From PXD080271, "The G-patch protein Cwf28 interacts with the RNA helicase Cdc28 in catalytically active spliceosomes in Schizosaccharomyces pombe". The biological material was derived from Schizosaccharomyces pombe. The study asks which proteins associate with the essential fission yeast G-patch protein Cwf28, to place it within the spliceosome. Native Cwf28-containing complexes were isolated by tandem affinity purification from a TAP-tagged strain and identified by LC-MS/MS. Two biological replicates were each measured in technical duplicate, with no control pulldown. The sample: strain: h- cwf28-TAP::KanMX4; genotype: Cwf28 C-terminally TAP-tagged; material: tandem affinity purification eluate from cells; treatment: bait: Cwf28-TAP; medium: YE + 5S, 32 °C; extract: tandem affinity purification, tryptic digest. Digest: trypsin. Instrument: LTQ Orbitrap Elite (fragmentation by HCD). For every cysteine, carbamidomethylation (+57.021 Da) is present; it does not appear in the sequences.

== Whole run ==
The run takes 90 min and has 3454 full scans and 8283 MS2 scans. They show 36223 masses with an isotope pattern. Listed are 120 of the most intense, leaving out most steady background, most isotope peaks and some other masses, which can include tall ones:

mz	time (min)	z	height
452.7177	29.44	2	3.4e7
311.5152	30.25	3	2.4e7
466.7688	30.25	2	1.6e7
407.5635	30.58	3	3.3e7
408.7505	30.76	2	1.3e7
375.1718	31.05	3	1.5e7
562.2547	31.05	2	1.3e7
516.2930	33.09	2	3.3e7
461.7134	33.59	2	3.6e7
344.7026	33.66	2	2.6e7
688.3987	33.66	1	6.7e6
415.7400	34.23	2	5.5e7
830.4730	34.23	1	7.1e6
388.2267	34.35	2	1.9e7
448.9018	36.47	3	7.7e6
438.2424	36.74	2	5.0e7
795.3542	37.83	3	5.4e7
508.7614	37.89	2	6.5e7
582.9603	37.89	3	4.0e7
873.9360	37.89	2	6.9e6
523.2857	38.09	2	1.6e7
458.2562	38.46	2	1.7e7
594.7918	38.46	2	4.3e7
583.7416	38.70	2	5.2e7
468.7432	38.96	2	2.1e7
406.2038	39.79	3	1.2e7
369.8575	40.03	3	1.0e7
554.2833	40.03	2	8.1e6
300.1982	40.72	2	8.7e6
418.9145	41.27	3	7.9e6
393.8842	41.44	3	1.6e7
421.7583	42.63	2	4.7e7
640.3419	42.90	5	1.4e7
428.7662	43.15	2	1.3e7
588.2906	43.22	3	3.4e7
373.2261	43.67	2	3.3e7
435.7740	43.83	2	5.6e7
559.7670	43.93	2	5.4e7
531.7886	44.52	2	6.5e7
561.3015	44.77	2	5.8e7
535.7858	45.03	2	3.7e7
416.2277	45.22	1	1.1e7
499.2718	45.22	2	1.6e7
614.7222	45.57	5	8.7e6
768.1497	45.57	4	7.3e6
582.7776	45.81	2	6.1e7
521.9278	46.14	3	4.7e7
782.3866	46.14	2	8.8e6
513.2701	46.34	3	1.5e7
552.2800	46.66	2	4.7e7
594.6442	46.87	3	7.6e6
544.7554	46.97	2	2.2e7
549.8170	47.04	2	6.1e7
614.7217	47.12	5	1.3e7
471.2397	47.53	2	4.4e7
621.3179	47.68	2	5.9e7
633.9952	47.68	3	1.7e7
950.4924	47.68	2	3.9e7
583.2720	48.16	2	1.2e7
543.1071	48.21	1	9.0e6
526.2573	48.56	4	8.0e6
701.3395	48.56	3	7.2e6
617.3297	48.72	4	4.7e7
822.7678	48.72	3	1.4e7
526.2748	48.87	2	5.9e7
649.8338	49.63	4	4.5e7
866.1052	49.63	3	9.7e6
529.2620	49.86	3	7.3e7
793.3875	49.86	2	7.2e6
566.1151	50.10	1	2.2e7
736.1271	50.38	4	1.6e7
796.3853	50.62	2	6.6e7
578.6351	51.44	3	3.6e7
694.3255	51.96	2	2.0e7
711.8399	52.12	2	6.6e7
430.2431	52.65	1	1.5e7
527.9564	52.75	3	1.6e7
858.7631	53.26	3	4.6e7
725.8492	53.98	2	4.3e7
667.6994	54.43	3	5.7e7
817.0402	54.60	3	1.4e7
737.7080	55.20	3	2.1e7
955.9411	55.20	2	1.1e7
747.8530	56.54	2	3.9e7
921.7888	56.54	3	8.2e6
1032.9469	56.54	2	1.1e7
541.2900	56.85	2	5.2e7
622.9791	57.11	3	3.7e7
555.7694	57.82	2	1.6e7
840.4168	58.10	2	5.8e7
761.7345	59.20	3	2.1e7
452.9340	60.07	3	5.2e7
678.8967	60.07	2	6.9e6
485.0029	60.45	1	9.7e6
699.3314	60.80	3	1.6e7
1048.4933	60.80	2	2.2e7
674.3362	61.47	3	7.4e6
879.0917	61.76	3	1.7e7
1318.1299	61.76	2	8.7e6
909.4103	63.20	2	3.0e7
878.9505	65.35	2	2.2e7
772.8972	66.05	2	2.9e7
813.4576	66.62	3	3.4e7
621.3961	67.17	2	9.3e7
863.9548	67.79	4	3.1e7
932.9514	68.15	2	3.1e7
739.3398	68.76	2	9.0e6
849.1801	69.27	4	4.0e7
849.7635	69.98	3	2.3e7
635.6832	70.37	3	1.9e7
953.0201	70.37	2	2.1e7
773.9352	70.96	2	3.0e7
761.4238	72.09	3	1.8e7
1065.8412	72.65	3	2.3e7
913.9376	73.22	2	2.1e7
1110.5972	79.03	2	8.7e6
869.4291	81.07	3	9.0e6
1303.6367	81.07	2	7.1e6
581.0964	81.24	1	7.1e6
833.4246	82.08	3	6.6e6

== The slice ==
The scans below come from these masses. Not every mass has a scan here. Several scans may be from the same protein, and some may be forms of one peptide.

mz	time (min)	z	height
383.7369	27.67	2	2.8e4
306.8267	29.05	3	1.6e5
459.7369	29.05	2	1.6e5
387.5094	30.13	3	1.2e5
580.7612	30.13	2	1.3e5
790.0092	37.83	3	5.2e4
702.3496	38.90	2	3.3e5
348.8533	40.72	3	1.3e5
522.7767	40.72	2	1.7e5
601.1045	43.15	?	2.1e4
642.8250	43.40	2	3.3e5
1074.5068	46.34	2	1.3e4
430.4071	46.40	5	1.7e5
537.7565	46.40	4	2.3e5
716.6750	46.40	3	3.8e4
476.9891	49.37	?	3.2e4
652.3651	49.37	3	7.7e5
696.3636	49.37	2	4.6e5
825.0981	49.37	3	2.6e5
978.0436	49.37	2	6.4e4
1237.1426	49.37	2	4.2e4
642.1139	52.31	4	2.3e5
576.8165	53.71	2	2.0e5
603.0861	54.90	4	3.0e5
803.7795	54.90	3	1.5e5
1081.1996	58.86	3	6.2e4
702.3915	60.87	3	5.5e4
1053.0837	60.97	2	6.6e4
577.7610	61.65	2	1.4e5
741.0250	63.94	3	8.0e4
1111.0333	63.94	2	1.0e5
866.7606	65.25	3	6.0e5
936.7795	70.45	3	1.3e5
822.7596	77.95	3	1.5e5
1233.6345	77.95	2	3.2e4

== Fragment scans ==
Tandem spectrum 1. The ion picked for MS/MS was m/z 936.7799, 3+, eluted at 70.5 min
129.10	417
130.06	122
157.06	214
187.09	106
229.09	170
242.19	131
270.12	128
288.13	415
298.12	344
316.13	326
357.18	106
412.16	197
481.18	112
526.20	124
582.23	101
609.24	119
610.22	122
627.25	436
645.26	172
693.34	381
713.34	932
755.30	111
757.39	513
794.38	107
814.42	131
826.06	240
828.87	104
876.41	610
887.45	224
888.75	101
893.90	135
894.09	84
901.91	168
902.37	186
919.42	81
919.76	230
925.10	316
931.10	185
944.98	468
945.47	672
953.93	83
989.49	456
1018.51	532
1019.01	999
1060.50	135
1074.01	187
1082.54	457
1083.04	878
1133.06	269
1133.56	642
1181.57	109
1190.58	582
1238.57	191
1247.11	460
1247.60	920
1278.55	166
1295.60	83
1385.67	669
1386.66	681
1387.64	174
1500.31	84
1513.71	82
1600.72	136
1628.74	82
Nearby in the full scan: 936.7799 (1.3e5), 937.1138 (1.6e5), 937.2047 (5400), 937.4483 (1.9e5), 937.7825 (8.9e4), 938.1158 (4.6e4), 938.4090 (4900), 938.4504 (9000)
Call: EWNNTQFDFLKPNNALYPYFMR, 99%
Ion assignments: int. NN at 229.09 | int. LK at 242.19 | a2 at 288.13 | b2-H2O at 298.12 | b2 at 316.13 | y5²⁺ at 357.18 | b3-H2O at 412.16 | b4-H2O at 526.20 | b5-H2O at 627.25 | b5 at 645.26 | y11²⁺ at 693.34 | y5 at 713.34 | y12²⁺ at 757.39 | y6 at 876.41 | y14²⁺ at 887.45 | b15-NH3²⁺ at 901.91 | b7-H2O at 902.37 | p-NH3³⁺ at 931.10 | y15²⁺ at 944.98 | y15²⁺ 13C at 945.47 | y7 at 989.49 | y16²⁺ at 1018.51 | y16²⁺ 13C at 1019.01 | y17-NH3²⁺ at 1074.01 | y17²⁺ at 1082.54 | y17²⁺ 13C at 1083.04 | y18²⁺ at 1133.06 | y18²⁺ 13C at 1133.56 | y19-NH3²⁺ at 1181.57 | y20²⁺ at 1247.11 | y20²⁺ 13C at 1247.60 | b10-NH3 at 1278.55 | y11 at 1385.67

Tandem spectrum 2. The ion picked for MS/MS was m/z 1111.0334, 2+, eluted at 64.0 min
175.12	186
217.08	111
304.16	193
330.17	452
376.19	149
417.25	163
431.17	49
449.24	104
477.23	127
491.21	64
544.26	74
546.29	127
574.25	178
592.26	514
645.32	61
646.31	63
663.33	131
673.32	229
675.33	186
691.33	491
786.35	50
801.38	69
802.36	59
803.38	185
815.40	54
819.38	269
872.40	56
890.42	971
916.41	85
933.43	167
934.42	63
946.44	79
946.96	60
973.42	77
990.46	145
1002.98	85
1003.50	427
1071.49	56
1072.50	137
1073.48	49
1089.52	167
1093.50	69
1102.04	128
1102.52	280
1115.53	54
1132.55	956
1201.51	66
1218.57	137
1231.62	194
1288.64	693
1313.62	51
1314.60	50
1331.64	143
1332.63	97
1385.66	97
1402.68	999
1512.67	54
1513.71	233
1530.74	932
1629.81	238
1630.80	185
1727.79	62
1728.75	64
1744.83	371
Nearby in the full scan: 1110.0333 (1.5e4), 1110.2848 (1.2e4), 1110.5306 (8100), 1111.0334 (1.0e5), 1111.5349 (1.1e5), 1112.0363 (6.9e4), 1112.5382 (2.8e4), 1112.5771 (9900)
Call: TDLFDVQNGVEISQEEIER, 99%
Ion assignments: y1 at 175.12 | b2 at 217.08 | y2 at 304.16 | b3 at 330.17 | int. DLF at 376.19 | y3 at 417.25 | a4 at 449.24 | b4 at 477.23 | int. DLFD at 491.21 | y4 at 546.29 | b5-H2O at 574.25 | b5 at 592.26 | a6 at 663.33 | b6-H2O at 673.32 | y5 at 675.33 | b6 at 691.33 | b7-H2O at 801.38 | b7-NH3 at 802.36 | y6 at 803.38 | b7 at 819.38 | y7 at 890.42 | b8-NH3 at 916.41 | b8 at 933.43 | b9-NH3 at 973.42 | b9 at 990.46 | y8 at 1003.50 | b10-NH3 at 1072.50 | b10 at 1089.52 | p-H2O²⁺ at 1102.04 | p-NH3²⁺ at 1102.52 | y9-NH3 at 1115.53 | y9 at 1132.55 | b11 at 1218.57 | y10 at 1231.62 | y11 at 1288.64 | b12 at 1331.64 | y12-NH3 at 1385.66 | y12 at 1402.68 | y13-NH3 at 1513.71 | y13 at 1530.74 | y14 at 1629.81 | y15 at 1744.83

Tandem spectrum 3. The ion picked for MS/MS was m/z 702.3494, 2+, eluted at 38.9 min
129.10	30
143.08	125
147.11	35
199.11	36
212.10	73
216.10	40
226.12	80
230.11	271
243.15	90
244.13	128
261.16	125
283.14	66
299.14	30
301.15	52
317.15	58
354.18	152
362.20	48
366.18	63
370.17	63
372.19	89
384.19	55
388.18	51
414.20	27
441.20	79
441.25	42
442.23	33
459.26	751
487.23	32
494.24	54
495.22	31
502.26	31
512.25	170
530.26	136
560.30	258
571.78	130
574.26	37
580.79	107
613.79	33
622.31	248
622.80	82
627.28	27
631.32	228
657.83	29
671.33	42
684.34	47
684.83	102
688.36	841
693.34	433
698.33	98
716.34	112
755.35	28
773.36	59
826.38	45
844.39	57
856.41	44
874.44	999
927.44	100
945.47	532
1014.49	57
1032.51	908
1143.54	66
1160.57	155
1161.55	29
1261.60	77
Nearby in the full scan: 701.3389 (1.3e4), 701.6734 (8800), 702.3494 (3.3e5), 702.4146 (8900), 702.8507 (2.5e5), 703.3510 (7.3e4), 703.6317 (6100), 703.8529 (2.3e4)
Call: AATQSAWGATPTNK, 99%
Ion assignments: y1-H2O at 129.10 | b2 at 143.08 | y1 at 147.11 | int. TP at 199.11 | int. TQ-H2O at 212.10 | b3-H2O at 226.12 | int. TQ at 230.11 | y2-H2O at 243.15 | b3 at 244.13 | y2 at 261.16 | int. ATQ-H2O at 283.14 | int. TQS-H2O at 299.14 | int. ATQ at 301.15 | int. TQS at 317.15 | b4-H2O at 354.18 | y3 at 362.20 | b4 at 372.19 | int. ATQS at 388.18 | int. TPTN at 414.20 | y4-H2O at 441.25 | y4-NH3 at 442.23 | y4 at 459.26 | a6 at 502.26 | b6-H2O at 512.25 | b6 at 530.26 | y5 at 560.30 | y11-H2O²⁺ at 571.78 | y11²⁺ at 580.79 | y12-H2O²⁺ at 622.31 | y12-NH3²⁺ at 622.80 | y13-H2O²⁺ at 657.83 | y7-NH3 at 671.33 | y7 at 688.36 | p-H2O²⁺ at 693.34 | b7-H2O at 698.33 | b7 at 716.34 | b8-H2O at 755.35 | b8 at 773.36 | b9-H2O at 826.38 | b9 at 844.39 | y8 at 874.44 | b10-H2O at 927.44 | y9 at 945.47 | y10-H2O at 1014.49 | y10 at 1032.51 | b12 at 1143.54 | y11 at 1160.57

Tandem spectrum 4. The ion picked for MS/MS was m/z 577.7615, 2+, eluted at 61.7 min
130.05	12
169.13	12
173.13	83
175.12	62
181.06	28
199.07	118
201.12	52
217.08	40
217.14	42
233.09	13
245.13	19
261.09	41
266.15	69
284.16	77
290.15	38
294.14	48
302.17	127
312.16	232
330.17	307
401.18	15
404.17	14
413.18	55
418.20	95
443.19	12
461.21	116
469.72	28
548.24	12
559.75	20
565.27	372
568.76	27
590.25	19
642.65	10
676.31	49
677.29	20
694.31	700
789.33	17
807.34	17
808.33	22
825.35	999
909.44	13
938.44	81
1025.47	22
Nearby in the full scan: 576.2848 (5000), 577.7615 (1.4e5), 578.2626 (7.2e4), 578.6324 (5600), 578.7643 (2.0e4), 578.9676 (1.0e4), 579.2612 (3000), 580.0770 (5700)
Call: [+42.0106]-SSLMEFQDR, 99%
Ion assignments: b1 at 130.05 | int. SL-CO at 173.13 | y1 at 175.12 | b2-H2O at 199.07 | int. SL at 201.12 | b2 at 217.08 | int. LM-CO at 217.14 | int. ME-CO at 233.09 | int. LM at 245.13 | int. ME at 261.09 | y2 at 290.15 | a3 at 302.17 | b3-H2O at 312.16 | b3 at 330.17 | y3-NH3 at 401.18 | y6-H2O²⁺ at 404.17 | y6²⁺ at 413.18 | y3 at 418.20 | b4-H2O at 443.19 | b4 at 461.21 | y7²⁺ at 469.72 | y4-NH3 at 548.24 | y4 at 565.27 | p-H2O²⁺ at 568.76 | b5 at 590.25 | y5-H2O at 676.31 | y5-NH3 at 677.29 | y5 at 694.31 | y6-H2O at 807.34 | y6-NH3 at 808.33 | y6 at 825.35 | y7 at 938.44 | y8 at 1025.47

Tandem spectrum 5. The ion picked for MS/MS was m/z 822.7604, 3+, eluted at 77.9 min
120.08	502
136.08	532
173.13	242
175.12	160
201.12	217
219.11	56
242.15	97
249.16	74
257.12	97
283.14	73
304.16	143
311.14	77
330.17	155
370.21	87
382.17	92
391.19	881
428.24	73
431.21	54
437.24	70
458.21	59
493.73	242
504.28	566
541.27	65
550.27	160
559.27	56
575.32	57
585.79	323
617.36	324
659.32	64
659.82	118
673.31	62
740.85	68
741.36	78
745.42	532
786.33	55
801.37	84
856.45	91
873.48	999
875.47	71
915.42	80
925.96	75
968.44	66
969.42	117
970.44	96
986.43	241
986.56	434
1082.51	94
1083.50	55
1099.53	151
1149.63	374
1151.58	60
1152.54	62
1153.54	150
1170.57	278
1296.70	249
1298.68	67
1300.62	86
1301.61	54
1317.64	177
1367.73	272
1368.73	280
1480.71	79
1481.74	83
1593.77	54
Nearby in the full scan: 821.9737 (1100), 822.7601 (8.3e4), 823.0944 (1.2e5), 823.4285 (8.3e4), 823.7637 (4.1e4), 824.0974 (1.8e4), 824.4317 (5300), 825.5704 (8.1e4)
Call: SLETQNQNAIAFYIQQLISER, 99%
Ion assignments: F immonium at 120.08 | Y immonium at 136.08 | a2 at 173.13 | y1 at 175.12 | b2 at 201.12 | int. AF at 219.11 | int. IQ at 242.15 | int. QQ at 257.12 | int. FY-CO at 283.14 | y2 at 304.16 | int. FY at 311.14 | b3 at 330.17 | int. IQQ at 370.21 | int. AFY at 382.17 | y3 at 391.19 | y7-H2O²⁺ at 428.24 | b4 at 431.21 | y7²⁺ at 437.24 | y4 at 504.28 | b5-H2O at 541.27 | b5 at 559.27 | y9²⁺ at 575.32 | y5 at 617.36 | b6 at 673.31 | y6 at 745.42 | b7 at 801.37 | y7-NH3 at 856.45 | y7 at 873.48 | b8 at 915.42 | b9-H2O at 968.44 | b9-NH3 at 969.42 | y8 at 986.56 | b10-NH3 at 1082.51 | b10 at 1099.53 | y9 at 1149.63 | b11-NH3 at 1153.54 | b11 at 1170.57 | y10 at 1296.70 | b12-NH3 at 1300.62 | b12 at 1317.64 | y11 at 1367.73 | y11 13C at 1368.73 | b13 at 1480.71 | b14 at 1593.77

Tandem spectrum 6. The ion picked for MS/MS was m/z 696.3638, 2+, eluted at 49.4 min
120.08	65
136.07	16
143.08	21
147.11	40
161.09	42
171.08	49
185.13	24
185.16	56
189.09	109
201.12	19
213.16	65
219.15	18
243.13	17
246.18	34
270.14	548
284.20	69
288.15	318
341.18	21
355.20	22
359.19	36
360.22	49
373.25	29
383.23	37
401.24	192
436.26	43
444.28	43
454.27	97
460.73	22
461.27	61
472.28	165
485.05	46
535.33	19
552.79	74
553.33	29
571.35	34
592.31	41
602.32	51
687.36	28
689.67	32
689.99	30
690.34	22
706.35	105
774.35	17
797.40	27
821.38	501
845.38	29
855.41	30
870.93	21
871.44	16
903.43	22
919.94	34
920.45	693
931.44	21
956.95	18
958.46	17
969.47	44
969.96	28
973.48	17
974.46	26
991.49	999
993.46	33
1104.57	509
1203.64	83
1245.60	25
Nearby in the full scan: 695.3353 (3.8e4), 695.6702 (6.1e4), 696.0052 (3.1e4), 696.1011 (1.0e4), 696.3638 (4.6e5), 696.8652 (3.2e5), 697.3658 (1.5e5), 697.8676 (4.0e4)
Call: STVLAVDNMTNVK, 99%
Ion assignments: y1 at 147.11 | a2 at 161.09 | b2-H2O at 171.08 | int. LA at 185.13 | int. VL-CO at 185.16 | b2 at 189.09 | int. TV at 201.12 | int. VL at 213.16 | y2 at 246.18 | b3-H2O at 270.14 | int. VLA at 284.20 | b3 at 288.15 | y3 at 360.22 | a4 at 373.25 | b4-H2O at 383.23 | b4 at 401.24 | a5 at 444.28 | b5-H2O at 454.27 | y8²⁺ at 460.73 | y4 at 461.27 | b5 at 472.28 | y10²⁺ at 552.79 | b6-H2O at 553.33 | b6 at 571.35 | y5 at 592.31 | y11²⁺ at 602.32 | p-H2O²⁺ at 687.36 | y6 at 706.35 | y7 at 821.38 | y8-NH3 at 903.43 | y8 at 920.45 | y9-H2O at 973.48 | y9-NH3 at 974.46 | y9 at 991.49 | y10 at 1104.57 | y11 at 1203.64 | b12 at 1245.60

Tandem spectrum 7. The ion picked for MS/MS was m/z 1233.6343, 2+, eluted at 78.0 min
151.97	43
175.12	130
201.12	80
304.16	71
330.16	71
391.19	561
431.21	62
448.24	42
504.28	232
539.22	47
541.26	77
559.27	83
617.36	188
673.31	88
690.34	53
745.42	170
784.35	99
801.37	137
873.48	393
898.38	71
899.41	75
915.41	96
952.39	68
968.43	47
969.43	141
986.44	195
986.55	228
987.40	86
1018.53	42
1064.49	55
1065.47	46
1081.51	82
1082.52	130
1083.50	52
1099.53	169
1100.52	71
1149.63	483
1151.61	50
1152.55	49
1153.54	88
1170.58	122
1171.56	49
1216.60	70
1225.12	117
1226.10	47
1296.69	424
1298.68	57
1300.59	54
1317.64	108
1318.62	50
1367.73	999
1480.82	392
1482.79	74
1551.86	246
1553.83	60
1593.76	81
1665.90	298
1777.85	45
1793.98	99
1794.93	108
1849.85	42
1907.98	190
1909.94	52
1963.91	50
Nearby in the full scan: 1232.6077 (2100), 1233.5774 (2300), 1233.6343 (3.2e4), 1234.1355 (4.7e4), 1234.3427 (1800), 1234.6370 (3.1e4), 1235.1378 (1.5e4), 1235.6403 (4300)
The same neutral mass as scan 5, at another charge and at about the same time. Recurring here: scan 5's y4, y5, y6, y7, y8, y9, y10 and y11.
Call: SLETQNQNAIAFYIQQLISER, 99%
Ion assignments: y1 at 175.12 | b2 at 201.12 | y2 at 304.16 | b3 at 330.16 | y3 at 391.19 | b4 at 431.21 | y4 at 504.28 | b5-H2O at 541.26 | b5 at 559.27 | y5 at 617.36 | b6 at 673.31 | y6 at 745.42 | b7-NH3 at 784.35 | b7 at 801.37 | y7 at 873.48 | b8-NH3 at 898.38 | b8 at 915.41 | b9-H2O at 968.43 | b9-NH3 at 969.43 | y8 at 986.55 | y17²⁺ at 1018.53 | b10-NH3 at 1082.52 | b10 at 1099.53 | y9 at 1149.63 | b11-NH3 at 1153.54 | b11 at 1170.58 | p-NH3²⁺ at 1225.12 | y10 at 1296.69 | b12 at 1317.64 | y11 at 1367.73 | y12 at 1480.82 | y13 at 1551.86 | y14 at 1665.90 | y16 at 1907.98

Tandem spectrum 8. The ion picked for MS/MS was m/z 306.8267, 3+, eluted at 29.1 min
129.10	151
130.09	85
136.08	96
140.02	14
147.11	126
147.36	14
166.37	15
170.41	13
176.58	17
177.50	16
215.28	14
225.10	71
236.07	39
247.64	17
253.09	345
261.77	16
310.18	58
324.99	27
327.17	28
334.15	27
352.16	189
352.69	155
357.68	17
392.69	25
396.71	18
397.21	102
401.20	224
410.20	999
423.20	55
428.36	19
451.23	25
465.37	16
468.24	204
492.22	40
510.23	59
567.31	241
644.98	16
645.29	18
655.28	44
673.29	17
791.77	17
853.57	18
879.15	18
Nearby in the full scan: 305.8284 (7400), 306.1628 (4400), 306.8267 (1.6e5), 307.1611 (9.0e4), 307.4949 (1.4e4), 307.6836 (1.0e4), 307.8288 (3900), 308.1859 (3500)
Call: VDHVASYK, 99%
Ion assignments: y1-H2O at 129.10 | y1-NH3 at 130.09 | Y immonium at 136.08 | y1 at 147.11 | b3²⁺ at 176.58 | int. DH-CO at 225.10 | int. DH at 253.09 | y2 at 310.18 | b3-H2O at 334.15 | b3 at 352.16 | y6²⁺ at 352.69 | y3 at 397.21 | y7-H2O²⁺ at 401.20 | y7²⁺ at 410.20 | int. DHVA at 423.20 | b4 at 451.23 | y4 at 468.24 | y5 at 567.31

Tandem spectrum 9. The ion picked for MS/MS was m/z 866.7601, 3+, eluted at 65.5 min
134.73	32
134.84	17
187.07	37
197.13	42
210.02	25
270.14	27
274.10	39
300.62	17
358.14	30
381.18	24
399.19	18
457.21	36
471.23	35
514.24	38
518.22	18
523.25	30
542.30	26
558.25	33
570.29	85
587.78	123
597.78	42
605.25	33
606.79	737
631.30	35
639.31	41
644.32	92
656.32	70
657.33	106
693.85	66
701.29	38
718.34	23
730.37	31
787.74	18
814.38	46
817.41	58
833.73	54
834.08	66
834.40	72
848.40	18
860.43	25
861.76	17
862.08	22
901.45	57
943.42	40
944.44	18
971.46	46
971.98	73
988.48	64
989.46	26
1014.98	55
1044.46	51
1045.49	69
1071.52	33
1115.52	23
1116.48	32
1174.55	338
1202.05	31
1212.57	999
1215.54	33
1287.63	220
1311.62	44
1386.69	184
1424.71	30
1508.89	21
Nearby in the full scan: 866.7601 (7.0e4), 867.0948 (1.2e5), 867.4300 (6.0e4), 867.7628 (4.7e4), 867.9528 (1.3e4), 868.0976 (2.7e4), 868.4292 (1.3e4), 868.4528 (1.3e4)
Call: VPMEISPFSGELVPATELEEHMR, 75%; else PVMEISPFSGELVPATELEEHMR, 20%
The peaks leave doubt about the order of one residue pair.
Ion assignments, taking the likeliest candidate: int. GE at 187.07 | b2 at 197.13 | int. PAT at 270.14 | int. SGE at 274.10 | int. PME at 358.14 | y6-NH3²⁺ at 399.19 | b4 at 457.21 | int. PMEI at 471.23 | a5 at 542.30 | y9²⁺ at 558.25 | b5 at 570.29 | y10-H2O²⁺ at 597.78 | y10²⁺ at 606.79 | int. PFSGEL at 631.30 | b6-H2O at 639.31 | y11²⁺ at 656.32 | b6 at 657.33 | y5 at 701.29 | y6 at 814.38 | y22³⁺ at 833.73 | b8 at 901.45 | y7 at 943.42 | y17²⁺ at 971.46 | b9 at 988.48 | y18²⁺ at 1014.98 | y8 at 1044.46 | b10 at 1045.49 | y19²⁺ at 1071.52 | y9 at 1115.52 | b11 at 1174.55 | y10 at 1212.57 | b12 at 1287.63 | y11 at 1311.62 | b13 at 1386.69 | y12 at 1424.71

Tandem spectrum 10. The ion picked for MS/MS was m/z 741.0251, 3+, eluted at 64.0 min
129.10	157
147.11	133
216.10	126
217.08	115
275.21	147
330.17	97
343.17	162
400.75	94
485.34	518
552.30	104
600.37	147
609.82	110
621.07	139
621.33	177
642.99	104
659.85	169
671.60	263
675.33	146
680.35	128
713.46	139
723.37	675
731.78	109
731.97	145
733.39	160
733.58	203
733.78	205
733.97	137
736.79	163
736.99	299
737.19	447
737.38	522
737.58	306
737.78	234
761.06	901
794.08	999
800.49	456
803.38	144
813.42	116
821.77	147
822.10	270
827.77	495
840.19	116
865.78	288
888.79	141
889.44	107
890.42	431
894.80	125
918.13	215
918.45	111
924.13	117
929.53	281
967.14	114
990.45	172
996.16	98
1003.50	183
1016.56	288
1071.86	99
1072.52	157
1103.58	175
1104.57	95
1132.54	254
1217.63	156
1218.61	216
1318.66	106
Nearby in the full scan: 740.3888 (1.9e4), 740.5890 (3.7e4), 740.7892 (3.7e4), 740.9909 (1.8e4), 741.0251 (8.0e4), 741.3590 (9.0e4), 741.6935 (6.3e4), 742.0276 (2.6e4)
Same neutral mass as scan 2, at another charge and at about the same time. Shared peaks include scan 2's b2, b3, b9, y5, y6, y7, y8 and y9.
Call: TDLFDVQNGVEISQEEIER, 90%
Ion assignments: b2 at 217.08 | b3 at 330.17 | y5 at 675.33 | y6 at 803.38 | y7 at 890.42 | b9 at 990.45 | y8 at 1003.50 | y9 at 1132.54

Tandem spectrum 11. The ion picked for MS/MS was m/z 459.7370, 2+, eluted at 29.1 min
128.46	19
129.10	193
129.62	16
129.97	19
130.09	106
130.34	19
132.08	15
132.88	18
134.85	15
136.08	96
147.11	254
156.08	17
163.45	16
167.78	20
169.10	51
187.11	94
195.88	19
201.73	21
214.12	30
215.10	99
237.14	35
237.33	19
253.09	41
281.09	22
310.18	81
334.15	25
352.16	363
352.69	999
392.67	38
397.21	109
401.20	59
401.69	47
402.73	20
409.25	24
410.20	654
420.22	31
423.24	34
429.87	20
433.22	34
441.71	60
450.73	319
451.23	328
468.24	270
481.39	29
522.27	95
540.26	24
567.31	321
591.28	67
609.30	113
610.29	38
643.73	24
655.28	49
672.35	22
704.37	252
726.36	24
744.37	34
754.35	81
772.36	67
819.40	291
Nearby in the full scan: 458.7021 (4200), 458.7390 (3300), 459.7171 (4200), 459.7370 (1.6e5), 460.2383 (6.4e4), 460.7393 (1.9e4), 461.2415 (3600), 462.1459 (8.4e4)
The same neutral mass as scan 8, at another charge and at about the same time. The peaks in common include scan 8's b4, y1, y2, y3, y4, y5, y6²⁺ and y7²⁺.
Call: VDHVASYK, 99%
Ion assignments: y1-H2O at 129.10 | y1-NH3 at 130.09 | Y immonium at 136.08 | y1 at 147.11 | a2 at 187.11 | b2 at 215.10 | int. HV at 237.14 | int. DH at 253.09 | y2 at 310.18 | b3-H2O at 334.15 | b3 at 352.16 | y6²⁺ at 352.69 | y3 at 397.21 | y7-H2O²⁺ at 401.20 | y7-NH3²⁺ at 401.69 | y7²⁺ at 410.20 | b4-H2O at 433.22 | p-H2O²⁺ at 450.73 | b4 at 451.23 | y4 at 468.24 | b5 at 522.27 | y5 at 567.31 | b6-H2O at 591.28 | b6 at 609.30 | y6 at 704.37 | a7 at 744.37 | b7-H2O at 754.35 | b7 at 772.36 | y7 at 819.40

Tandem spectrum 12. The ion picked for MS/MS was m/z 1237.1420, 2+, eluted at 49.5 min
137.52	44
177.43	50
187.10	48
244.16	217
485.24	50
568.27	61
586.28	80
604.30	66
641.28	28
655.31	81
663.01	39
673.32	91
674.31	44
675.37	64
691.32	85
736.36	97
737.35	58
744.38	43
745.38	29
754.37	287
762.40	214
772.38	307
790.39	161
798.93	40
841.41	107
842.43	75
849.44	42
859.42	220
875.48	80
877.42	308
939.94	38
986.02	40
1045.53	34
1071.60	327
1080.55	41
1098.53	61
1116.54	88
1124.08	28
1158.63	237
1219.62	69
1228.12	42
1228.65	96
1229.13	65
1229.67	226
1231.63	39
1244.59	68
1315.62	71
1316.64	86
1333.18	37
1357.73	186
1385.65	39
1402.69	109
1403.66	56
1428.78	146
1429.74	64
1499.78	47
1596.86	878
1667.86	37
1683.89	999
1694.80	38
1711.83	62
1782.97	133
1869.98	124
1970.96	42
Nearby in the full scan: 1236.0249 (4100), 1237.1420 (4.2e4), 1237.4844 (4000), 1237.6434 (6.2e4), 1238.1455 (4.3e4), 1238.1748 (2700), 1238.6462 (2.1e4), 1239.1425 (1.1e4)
Call: GGISSTTSVSPAAQASPVLSTTTQPK, 99%
Ion assignments: y2 at 244.16 | b6-H2O at 485.24 | b7-H2O at 586.28 | b7 at 604.30 | b8-H2O at 673.32 | y6 at 675.37 | b8 at 691.32 | y7-H2O at 744.38 | y7-NH3 at 745.38 | y7 at 762.40 | b9-H2O at 772.38 | b9 at 790.39 | y16²⁺ at 798.93 | a10 at 849.44 | b10-H2O at 859.42 | y8 at 875.48 | b10 at 877.42 | y20²⁺ at 986.02 | b12 at 1045.53 | y10 at 1071.60 | b13-H2O at 1098.53 | b13 at 1116.54 | y11 at 1158.63 | p-H2O²⁺ at 1228.12 | p-NH3²⁺ at 1228.65 | y12 at 1229.67 | b14 at 1244.59 | b15 at 1315.62 | b15 13C at 1316.64 | y13 at 1357.73 | b16-NH3 at 1385.65 | b16 at 1402.69 | y14 at 1428.78 | y15 at 1499.78 | y16 at 1596.86 | y17 at 1683.89 | y18 at 1782.97 | y19 at 1869.98

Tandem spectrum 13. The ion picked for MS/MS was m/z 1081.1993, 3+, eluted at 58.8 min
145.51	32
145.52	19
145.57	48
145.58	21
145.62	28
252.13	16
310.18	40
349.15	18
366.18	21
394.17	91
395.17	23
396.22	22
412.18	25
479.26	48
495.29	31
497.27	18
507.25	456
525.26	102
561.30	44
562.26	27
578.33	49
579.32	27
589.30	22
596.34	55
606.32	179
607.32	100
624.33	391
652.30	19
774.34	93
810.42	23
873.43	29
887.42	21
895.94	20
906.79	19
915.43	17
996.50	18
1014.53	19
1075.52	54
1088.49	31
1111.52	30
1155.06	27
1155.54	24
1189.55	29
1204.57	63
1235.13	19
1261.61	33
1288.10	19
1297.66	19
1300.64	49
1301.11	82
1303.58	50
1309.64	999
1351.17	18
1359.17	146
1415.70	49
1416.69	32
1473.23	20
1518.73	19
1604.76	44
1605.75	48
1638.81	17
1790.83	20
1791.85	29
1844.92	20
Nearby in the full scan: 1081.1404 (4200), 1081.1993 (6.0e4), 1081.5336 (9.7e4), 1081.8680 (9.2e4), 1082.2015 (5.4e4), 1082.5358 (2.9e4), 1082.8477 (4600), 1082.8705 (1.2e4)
Call: EPANLVPLGESGSSLSVSTINTSNLPDHDYK, 99%
Ion assignments: y2 at 310.18 | b4-H2O at 394.17 | int. PANL at 396.22 | b4 at 412.18 | int. PANLV at 495.29 | a5 at 497.27 | b5-H2O at 507.25 | b5 at 525.26 | y4 at 562.26 | a6 at 596.34 | b6-H2O at 606.32 | b6-NH3 at 607.32 | b6 at 624.33 | y11²⁺ at 652.30 | y6 at 774.34 | y7 at 887.42 | y16²⁺ at 895.94 | p-NH3³⁺ at 1075.52 | y9 at 1088.49 | y21²⁺ at 1111.52 | y10 at 1189.55 | y23²⁺ at 1204.57 | y25-H2O²⁺ at 1300.64 | y25-NH3²⁺ at 1301.11 | y11 at 1303.58 | y25²⁺ at 1309.64 | y26²⁺ at 1359.17 | y27²⁺ at 1415.70 | y12 at 1416.69 | y14 at 1604.76 | y14 13C at 1605.75 | y16 at 1790.83 | y16 13C at 1791.85

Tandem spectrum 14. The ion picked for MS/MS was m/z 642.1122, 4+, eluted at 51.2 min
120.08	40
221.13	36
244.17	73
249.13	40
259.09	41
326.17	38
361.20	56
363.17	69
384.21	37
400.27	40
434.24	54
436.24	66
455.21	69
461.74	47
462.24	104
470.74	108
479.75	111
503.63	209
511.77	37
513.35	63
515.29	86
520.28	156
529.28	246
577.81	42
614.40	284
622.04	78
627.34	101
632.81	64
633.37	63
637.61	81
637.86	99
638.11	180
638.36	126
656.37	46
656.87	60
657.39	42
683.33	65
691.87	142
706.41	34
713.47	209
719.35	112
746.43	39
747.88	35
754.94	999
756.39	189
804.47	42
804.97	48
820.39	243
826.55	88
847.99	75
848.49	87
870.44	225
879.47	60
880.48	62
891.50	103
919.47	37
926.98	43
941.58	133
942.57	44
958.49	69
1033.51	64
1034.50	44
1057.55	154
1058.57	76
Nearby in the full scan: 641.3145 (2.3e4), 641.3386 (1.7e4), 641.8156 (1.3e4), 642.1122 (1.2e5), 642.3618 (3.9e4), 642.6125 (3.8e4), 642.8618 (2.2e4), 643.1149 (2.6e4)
Call: RKIEEQSSVPVEELDLVTLRPK, 99%
Ion assignments: y2 at 244.17 | int. EE at 259.09 | int. PVE at 326.17 | b6-NH3²⁺ at 384.21 | y3 at 400.27 | b7²⁺ at 436.24 | int. PVEE at 455.21 | b8-H2O²⁺ at 470.74 | b8²⁺ at 479.75 | y13³⁺ at 503.63 | y4 at 513.35 | b9-H2O²⁺ at 520.28 | b9²⁺ at 529.28 | b10²⁺ at 577.81 | y5 at 614.40 | b11²⁺ at 627.34 | p-H2O⁴⁺ at 637.61 | p-NH3⁴⁺ at 637.86 | p-NH3⁴⁺ 13C at 638.11 | b5-H2O at 638.36 | b5 at 656.37 | y11²⁺ at 656.87 | int. PVEELD at 683.33 | b12²⁺ at 691.87 | y12²⁺ at 706.41 | y6 at 713.47 | y13-NH3²⁺ at 746.43 | b13-NH3²⁺ at 747.88 | y13²⁺ at 754.94 | b13²⁺ at 756.39 | y14²⁺ at 804.47 | y14²⁺ 13C at 804.97 | y7 at 826.55 | y15²⁺ at 847.99 | b15²⁺ at 870.44 | y16²⁺ at 891.50 | b16²⁺ at 926.98 | y8 at 941.58 | b8 at 958.49 | b9 at 1057.55

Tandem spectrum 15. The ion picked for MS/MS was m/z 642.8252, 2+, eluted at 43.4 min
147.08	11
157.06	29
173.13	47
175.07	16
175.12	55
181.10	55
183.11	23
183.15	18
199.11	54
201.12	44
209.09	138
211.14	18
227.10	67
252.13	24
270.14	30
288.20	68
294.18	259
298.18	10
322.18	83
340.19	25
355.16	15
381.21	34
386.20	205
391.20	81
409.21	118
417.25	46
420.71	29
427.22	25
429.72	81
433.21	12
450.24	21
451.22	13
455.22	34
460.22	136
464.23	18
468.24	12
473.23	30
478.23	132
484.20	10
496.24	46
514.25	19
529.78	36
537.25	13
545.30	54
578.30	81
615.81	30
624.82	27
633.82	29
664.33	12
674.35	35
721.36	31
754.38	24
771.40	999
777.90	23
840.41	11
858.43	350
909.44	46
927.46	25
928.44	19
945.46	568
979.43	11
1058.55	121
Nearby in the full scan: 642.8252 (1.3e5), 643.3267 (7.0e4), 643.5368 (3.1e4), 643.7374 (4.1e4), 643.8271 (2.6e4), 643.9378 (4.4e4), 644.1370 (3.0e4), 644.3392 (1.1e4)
Call: EPISSPEQELR, 99%
Ion assignments: int. SS-CO at 147.08 | int. SS-H2O at 157.06 | int. IS-CO at 173.13 | int. SS at 175.07 | y1 at 175.12 | int. IS-H2O at 183.11 | int. PI-CO at 183.15 | a2 at 199.11 | int. IS at 201.12 | b2-H2O at 209.09 | int. PI at 211.14 | b2 at 227.10 | y2 at 288.20 | int. PIS at 298.18 | b3-H2O at 322.18 | b3 at 340.19 | int. PEQ at 355.16 | y6²⁺ at 386.20 | b4-H2O at 409.21 | y3 at 417.25 | y7-H2O²⁺ at 420.71 | b4 at 427.22 | y7²⁺ at 429.72 | y8-H2O²⁺ at 464.23 | y8²⁺ at 473.23 | int. PEQE at 484.20 | b5-H2O at 496.24 | b5 at 514.25 | y9²⁺ at 529.78 | y4 at 545.30 | y10²⁺ at 578.30 | p-H2O²⁺ at 633.82 | y5 at 674.35 | y6-NH3 at 754.38 | y6 at 771.40 | y7-H2O at 840.41 | y7 at 858.43 | y8-H2O at 927.46 | y8-NH3 at 928.44 | y8 at 945.46 | b9-H2O at 979.43 | y9 at 1058.55

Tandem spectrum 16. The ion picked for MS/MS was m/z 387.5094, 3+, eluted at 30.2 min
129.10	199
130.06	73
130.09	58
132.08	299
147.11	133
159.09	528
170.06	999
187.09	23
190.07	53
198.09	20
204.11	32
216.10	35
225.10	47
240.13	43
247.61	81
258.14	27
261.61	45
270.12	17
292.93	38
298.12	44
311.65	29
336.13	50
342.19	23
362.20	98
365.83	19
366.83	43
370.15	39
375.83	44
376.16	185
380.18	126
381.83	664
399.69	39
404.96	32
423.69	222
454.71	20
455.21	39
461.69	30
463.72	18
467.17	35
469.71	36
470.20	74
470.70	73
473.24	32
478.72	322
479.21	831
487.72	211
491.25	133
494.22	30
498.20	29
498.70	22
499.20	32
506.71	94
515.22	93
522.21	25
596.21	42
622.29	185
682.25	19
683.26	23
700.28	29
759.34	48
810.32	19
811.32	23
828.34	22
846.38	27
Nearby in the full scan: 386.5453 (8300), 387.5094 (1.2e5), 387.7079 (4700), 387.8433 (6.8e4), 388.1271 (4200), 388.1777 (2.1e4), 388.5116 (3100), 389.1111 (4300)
Call: WQSHMESQK, 99%
Ion assignments: y1-H2O at 129.10 | y1-NH3 at 130.09 | y1 at 147.11 | W immonium at 159.09 | int. QS-H2O at 198.09 | int. QS at 216.10 | int. SH at 225.10 | y2-NH3 at 258.14 | b4-NH3²⁺ at 261.61 | b4²⁺ at 270.12 | b2-NH3 at 298.12 | y5²⁺ at 311.65 | y3 at 362.20 | y6²⁺ at 380.18 | p-NH3³⁺ at 381.83 | y7²⁺ at 423.69 | y4-H2O at 473.24 | y8-H2O²⁺ at 478.72 | y8-NH3²⁺ at 479.21 | y8²⁺ at 487.72 | y4 at 491.25 | b8-H2O²⁺ at 498.70 | b4-NH3 at 522.21 | y5 at 622.29 | y6 at 759.34 | y7 at 846.38

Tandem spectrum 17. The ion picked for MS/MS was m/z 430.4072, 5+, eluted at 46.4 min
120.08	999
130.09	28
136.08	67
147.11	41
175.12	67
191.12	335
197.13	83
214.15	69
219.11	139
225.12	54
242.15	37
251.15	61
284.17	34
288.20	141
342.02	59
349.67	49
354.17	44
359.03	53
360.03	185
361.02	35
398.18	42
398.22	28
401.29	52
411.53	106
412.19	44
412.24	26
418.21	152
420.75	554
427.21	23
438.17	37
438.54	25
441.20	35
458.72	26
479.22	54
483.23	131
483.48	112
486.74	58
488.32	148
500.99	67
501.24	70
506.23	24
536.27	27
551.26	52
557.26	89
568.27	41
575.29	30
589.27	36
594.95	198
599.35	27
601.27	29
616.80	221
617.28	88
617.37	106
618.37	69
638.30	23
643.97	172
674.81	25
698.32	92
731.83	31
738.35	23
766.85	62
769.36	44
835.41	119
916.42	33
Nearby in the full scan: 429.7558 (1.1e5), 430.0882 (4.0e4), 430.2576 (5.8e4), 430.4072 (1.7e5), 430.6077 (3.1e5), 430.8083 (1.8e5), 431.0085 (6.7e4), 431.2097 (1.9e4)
Call: FAFLHANDPYHPYYQHK, 99%
Ion assignments: F immonium at 120.08 | y1-NH3 at 130.09 | Y immonium at 136.08 | y1 at 147.11 | a2 at 191.12 | b2 at 219.11 | int. LH at 251.15 | y2 at 284.17 | int. PYH at 398.18 | int. FLH at 398.22 | y9³⁺ at 411.53 | y3 at 412.24 | y6²⁺ at 418.21 | int. HAND at 438.17 | b11³⁺ at 438.54 | b8²⁺ at 458.72 | y7²⁺ at 486.74 | y13³⁺ at 557.26 | y8²⁺ at 568.27 | y4 at 575.29 | y14³⁺ at 594.95 | y9²⁺ at 616.80 | y15³⁺ at 643.97 | y5 at 738.35 | y12²⁺ at 766.85 | y6 at 835.41 | b8 at 916.42

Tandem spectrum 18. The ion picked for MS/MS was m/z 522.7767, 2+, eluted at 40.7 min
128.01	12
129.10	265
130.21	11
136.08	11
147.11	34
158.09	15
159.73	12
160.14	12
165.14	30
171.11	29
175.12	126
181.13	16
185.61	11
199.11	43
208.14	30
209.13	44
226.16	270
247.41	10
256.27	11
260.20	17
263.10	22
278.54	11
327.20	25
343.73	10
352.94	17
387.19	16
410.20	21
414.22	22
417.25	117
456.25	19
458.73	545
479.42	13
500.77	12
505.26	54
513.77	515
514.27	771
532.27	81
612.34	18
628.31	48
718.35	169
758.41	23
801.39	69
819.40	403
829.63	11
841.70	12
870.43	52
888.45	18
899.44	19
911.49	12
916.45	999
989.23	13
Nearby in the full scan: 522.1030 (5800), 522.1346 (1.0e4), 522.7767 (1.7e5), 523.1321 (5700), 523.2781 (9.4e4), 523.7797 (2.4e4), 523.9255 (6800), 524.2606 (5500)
Call: KPTWDLER, 99%
Ion assignments: y1-NH3 at 158.09 | int. PT-CO at 171.11 | y1 at 175.12 | int. PT at 199.11 | b2-H2O at 208.14 | b2-NH3 at 209.13 | b2 at 226.16 | b3 at 327.20 | y6²⁺ at 410.20 | y3 at 417.25 | y7²⁺ at 458.73 | p-H2O²⁺ at 513.77 | p-NH3²⁺ at 514.27 | y4 at 532.27 | b5 at 628.31 | y5 at 718.35 | y6-H2O at 801.39 | y6 at 819.40 | b7 at 870.43 | y7 at 916.45

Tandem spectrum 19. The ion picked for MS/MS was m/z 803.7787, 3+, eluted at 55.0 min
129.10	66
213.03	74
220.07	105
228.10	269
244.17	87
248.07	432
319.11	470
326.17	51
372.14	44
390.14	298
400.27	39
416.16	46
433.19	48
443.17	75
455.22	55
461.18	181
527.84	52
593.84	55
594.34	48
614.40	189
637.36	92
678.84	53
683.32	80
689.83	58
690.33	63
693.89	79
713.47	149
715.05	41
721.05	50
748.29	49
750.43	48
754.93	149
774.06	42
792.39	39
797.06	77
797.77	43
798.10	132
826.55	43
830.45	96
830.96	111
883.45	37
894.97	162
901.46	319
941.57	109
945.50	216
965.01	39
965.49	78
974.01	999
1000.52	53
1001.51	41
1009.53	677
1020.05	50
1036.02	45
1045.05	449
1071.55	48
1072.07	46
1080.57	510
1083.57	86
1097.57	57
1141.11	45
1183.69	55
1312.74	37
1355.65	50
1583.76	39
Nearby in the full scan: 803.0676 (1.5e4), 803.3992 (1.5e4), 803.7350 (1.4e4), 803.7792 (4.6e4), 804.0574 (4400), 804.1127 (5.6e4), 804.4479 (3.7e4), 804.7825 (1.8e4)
Compared with scan 14, the neutral mass is about 156.11 Da lighter. The peaks in common include scan 14's y2, y3, y5, y6, y7, y8 and y13²⁺. Moved by the same mass, divided by the ion's charge: scan 14's b9 to 901.46 (b8 here), b15²⁺ to 792.39 (b14²⁺ here).
Call: KIEEQSSVPVEELDLVTLRPK, 99%
Ion assignments: y1-H2O at 129.10 | y2 at 244.17 | y3 at 400.27 | y9²⁺ at 527.84 | y5 at 614.40 | int. PVEELD at 683.32 | y6 at 713.47 | y13²⁺ at 754.93 | b14²⁺ at 792.39 | p-H2O³⁺ at 797.77 | p-NH3³⁺ at 798.10 | y7 at 826.55 | b8-H2O at 883.45 | b8 at 901.46 | y8 at 941.57 | y18²⁺ at 1020.05 | b10-NH3 at 1080.57 | b19²⁺ at 1083.57 | b10 at 1097.57 | y20²⁺ at 1141.11 | y10 at 1183.69 | y11 at 1312.74 | b12 at 1355.65 | b14 at 1583.76

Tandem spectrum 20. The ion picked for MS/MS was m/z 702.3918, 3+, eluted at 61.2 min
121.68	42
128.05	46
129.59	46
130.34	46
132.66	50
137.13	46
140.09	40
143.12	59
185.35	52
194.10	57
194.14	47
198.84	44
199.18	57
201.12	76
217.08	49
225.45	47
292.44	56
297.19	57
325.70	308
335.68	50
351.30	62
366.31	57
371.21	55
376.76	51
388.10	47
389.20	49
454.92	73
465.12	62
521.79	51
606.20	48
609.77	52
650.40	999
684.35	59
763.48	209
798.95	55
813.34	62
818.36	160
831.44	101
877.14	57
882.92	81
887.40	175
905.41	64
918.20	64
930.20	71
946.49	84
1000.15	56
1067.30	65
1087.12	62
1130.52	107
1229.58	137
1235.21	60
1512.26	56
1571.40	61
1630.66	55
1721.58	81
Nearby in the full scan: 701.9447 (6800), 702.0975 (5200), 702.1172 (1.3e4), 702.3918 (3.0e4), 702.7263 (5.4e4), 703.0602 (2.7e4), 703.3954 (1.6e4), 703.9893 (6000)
Call: SITDQSSSVPAGVILPPPAIR, 90%
Ion assignments: b2 at 201.12 | int. TD at 217.08 | y6²⁺ at 325.70 | y6 at 650.40 | y7 at 763.48 | b9-H2O at 887.40 | b9 at 905.41 | b12 at 1130.52 | b13 at 1229.58

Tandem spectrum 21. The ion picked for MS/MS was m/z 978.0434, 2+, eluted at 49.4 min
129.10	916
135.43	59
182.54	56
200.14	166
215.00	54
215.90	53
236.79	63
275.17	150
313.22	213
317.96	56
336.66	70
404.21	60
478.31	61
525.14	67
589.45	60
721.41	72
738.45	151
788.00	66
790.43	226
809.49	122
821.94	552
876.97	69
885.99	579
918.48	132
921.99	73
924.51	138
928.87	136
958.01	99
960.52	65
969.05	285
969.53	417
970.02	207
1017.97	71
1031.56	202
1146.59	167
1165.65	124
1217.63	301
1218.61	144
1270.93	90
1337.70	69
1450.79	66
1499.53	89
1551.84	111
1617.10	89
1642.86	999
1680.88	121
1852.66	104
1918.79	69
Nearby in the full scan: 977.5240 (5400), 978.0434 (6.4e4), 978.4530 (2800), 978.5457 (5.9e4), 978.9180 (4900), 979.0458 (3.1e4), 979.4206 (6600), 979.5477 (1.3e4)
Call: LAKPTNLADLQTATLEQK, 99%
Ion assignments: y1-H2O at 129.10 | int. AK at 200.14 | y2 at 275.17 | b3 at 313.22 | y3 at 404.21 | b7-NH3 at 721.41 | b7 at 738.45 | y7 at 790.43 | b8 at 809.49 | y15²⁺ at 821.94 | y16-H2O²⁺ at 876.97 | y16²⁺ at 885.99 | y8 at 918.48 | b9 at 924.51 | p-H2O²⁺ at 969.05 | p-NH3²⁺ at 969.53 | y9 at 1031.56 | y10 at 1146.59 | b11 at 1165.65 | y11 at 1217.63 | y15 at 1642.86

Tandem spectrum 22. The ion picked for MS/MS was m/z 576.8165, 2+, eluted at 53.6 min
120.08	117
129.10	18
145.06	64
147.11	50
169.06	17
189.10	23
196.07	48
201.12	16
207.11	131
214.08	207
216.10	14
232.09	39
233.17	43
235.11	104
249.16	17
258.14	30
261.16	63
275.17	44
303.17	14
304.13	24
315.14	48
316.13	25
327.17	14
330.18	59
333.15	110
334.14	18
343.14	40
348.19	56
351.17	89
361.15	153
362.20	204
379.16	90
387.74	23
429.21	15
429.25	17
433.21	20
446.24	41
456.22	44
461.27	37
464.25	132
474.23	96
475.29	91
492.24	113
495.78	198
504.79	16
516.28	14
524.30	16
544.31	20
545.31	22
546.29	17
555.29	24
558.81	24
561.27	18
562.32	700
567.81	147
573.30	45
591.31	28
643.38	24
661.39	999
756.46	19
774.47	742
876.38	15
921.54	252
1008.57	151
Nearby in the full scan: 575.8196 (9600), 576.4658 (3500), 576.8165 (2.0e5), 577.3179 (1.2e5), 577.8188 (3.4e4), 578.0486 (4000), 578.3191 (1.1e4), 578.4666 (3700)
Call: GSSFLVSLSQK, 99%
Ion assignments: F immonium at 120.08 | y1-H2O at 129.10 | b2 at 145.06 | y1 at 147.11 | int. SL at 201.12 | int. SF-CO at 207.11 | b3-H2O at 214.08 | int. SQ at 216.10 | b3 at 232.09 | int. FL-CO at 233.17 | int. SF at 235.11 | y2-NH3 at 258.14 | int. FL at 261.16 | y2 at 275.17 | int. SFL-H2O at 330.18 | int. SFL at 348.19 | a4 at 351.17 | b4-H2O at 361.15 | y3 at 362.20 | b4 at 379.16 | y7²⁺ at 387.74 | y8²⁺ at 461.27 | a5 at 464.25 | b5-H2O at 474.23 | y4 at 475.29 | b5 at 492.24 | y9-H2O²⁺ at 495.78 | y9²⁺ at 504.79 | y5-H2O at 544.31 | y5 at 562.32 | p-H2O²⁺ at 567.81 | b6-H2O at 573.30 | b6 at 591.31 | y6-H2O at 643.38 | y6 at 661.39 | y7-H2O at 756.46 | y7 at 774.47 | y8 at 921.54 | y9 at 1008.57

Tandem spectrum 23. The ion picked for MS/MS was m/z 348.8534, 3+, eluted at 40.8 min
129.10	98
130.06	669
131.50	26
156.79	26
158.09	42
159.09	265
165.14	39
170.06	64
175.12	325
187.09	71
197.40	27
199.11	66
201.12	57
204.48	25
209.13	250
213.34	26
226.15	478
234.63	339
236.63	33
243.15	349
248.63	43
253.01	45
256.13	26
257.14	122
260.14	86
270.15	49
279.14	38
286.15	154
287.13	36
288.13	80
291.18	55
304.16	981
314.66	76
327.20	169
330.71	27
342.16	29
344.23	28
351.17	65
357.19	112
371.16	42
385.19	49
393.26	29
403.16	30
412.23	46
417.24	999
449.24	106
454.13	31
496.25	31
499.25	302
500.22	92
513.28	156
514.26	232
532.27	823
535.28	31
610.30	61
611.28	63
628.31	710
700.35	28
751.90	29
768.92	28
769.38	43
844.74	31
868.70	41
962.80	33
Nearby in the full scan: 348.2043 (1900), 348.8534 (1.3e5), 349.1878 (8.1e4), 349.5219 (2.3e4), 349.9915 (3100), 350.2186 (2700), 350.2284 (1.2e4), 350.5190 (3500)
The same neutral mass as scan 18, in a different charge state and at about the same time. Shared peaks include that scan's b2, b3, b5, y1, y3 and y4.
Call: KPTWDLER, 99%
Ion assignments: y1-NH3 at 158.09 | W immonium at 159.09 | y1 at 175.12 | int. PT at 199.11 | y3²⁺ at 209.13 | b2 at 226.15 | b4-NH3²⁺ at 248.63 | b4²⁺ at 257.14 | int. TW-CO at 260.14 | y2-H2O at 286.15 | y2-NH3 at 287.13 | int. TW at 288.13 | y2 at 304.16 | b5²⁺ at 314.66 | b3 at 327.20 | y5-NH3²⁺ at 351.17 | int. PTW at 385.19 | int. TWD at 403.16 | y3 at 417.24 | b4-NH3 at 496.25 | int. PTWD at 500.22 | b4 at 513.28 | y4-H2O at 514.26 | y4 at 532.27 | b5-H2O at 610.30 | b5-NH3 at 611.28 | b5 at 628.31

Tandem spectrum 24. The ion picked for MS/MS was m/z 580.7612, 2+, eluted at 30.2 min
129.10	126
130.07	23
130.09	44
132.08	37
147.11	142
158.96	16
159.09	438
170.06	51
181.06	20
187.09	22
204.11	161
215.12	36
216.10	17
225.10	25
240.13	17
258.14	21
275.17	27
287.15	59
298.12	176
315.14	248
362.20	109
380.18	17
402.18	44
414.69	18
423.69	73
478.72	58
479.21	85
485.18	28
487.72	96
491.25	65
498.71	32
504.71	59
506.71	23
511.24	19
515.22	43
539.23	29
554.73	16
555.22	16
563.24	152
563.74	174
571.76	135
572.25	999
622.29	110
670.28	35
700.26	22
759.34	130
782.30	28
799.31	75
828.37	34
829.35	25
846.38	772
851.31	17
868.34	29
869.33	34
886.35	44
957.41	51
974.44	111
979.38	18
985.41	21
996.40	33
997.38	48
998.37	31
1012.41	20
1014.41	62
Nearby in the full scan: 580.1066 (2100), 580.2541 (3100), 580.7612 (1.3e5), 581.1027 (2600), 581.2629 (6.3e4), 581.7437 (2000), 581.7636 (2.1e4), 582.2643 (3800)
The same neutral mass as scan 16, at another charge and at about the same time. Shared peaks include that scan's y3, y4, y5, y6, y6²⁺, y7, y7²⁺ and y8²⁺.
Call: WQSHMESQK, 99%
Ion assignments: y1-H2O at 129.10 | y1-NH3 at 130.09 | y1 at 147.11 | W immonium at 159.09 | int. QS at 216.10 | y2-NH3 at 258.14 | y2 at 275.17 | a2 at 287.15 | b2-NH3 at 298.12 | b2 at 315.14 | y3 at 362.20 | y6²⁺ at 380.18 | b3 at 402.18 | y7-H2O²⁺ at 414.69 | y7²⁺ at 423.69 | y8-H2O²⁺ at 478.72 | y8-NH3²⁺ at 479.21 | int. SHME at 485.18 | y8²⁺ at 487.72 | y4 at 491.25 | a4 at 511.24 | b4 at 539.23 | p-H2O²⁺ at 571.76 | p-NH3²⁺ at 572.25 | y5 at 622.29 | b5 at 670.28 | y6 at 759.34 | b6-NH3 at 782.30 | b6 at 799.31 | y7-H2O at 828.37 | y7-NH3 at 829.35 | y7 at 846.38 | b7-H2O at 868.34 | b7-NH3 at 869.33 | b7 at 886.35 | y8-NH3 at 957.41 | y8 at 974.44 | b8-H2O at 996.40 | b8-NH3 at 997.38 | b8 at 1014.41

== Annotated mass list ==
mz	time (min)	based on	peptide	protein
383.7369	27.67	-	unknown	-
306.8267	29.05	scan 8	VDHVASYK	cwf29
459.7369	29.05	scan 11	VDHVASYK	cwf29
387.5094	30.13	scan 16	WQSHMESQK	sap114
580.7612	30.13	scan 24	WQSHMESQK	sap114
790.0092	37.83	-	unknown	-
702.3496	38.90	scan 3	AATQSAWGATPTNK	sap114
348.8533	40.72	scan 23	KPTWDLER	cwf18
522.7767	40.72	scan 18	KPTWDLER	cwf18
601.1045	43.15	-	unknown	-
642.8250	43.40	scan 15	EPISSPEQELR	sap114
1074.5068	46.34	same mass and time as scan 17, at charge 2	FAFLHANDPYHPYYQHK	sap114
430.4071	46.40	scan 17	FAFLHANDPYHPYYQHK	sap114
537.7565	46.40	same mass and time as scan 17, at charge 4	FAFLHANDPYHPYYQHK	sap114
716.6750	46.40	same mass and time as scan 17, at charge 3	FAFLHANDPYHPYYQHK	sap114
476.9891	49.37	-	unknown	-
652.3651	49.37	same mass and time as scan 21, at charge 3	LAKPTNLADLQTATLEQK	sap114
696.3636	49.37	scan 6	STVLAVDNMTNVK	cwf29
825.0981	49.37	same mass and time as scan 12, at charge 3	GGISSTTSVSPAAQASPVLSTTTQPK	sap114
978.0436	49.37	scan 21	LAKPTNLADLQTATLEQK	sap114
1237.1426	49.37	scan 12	GGISSTTSVSPAAQASPVLSTTTQPK	sap114
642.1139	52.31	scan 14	RKIEEQSSVPVEELDLVTLRPK	cwf18
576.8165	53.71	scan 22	GSSFLVSLSQK	sap114
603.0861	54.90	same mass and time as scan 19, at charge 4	KIEEQSSVPVEELDLVTLRPK	cwf18
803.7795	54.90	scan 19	KIEEQSSVPVEELDLVTLRPK	cwf18
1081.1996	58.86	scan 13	EPANLVPLGESGSSLSVSTINTSNLPDHDYK	cwf29
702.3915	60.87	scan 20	SITDQSSSVPAGVILPPPAIR	sap114
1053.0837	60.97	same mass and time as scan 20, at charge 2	SITDQSSSVPAGVILPPPAIR	sap114
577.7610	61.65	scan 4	[+42.0106]-SSLMEFQDR	sap114
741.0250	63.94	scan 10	TDLFDVQNGVEISQEEIER	sap114
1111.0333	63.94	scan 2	TDLFDVQNGVEISQEEIER	sap114
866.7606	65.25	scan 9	VPMEISPFSGELVPATELEEHMR (uncertain)	sap114, if the peptide is right
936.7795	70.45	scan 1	EWNNTQFDFLKPNNALYPYFMR	sap114
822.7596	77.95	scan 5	SLETQNQNAIAFYIQQLISER	cwf18
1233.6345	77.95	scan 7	SLETQNQNAIAFYIQQLISER	cwf18

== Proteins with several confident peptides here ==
- Scans 1, 2, 3, 4, 10, 12, 15, 16, 17, 20, 21, 22 and 24: 11 peptides of Pre-mRNA-splicing factor sap114 (sap114, O13900). These scans cover residues 2-10, 22-42, 73-89, 159-191, 202-212, 231-239, 278-295, 343-368, 444-462 and 466-479 of its 481 residues. Scan 9 may belong here too.
- Scans 5, 7, 14, 18, 19 and 23: 4 peptides of Pre-mRNA-splicing factor cwf18 (cwf18, Q9UU80). These scans cover residues 78-107 and 115-135 of its 142 residues.
- Scans 6, 8, 11 and 13: 3 peptides of U2 snRNP component ist3 (cwf29, O94290). These scans cover residues 84-96, 104-111 and 118-148 of its 217 residues.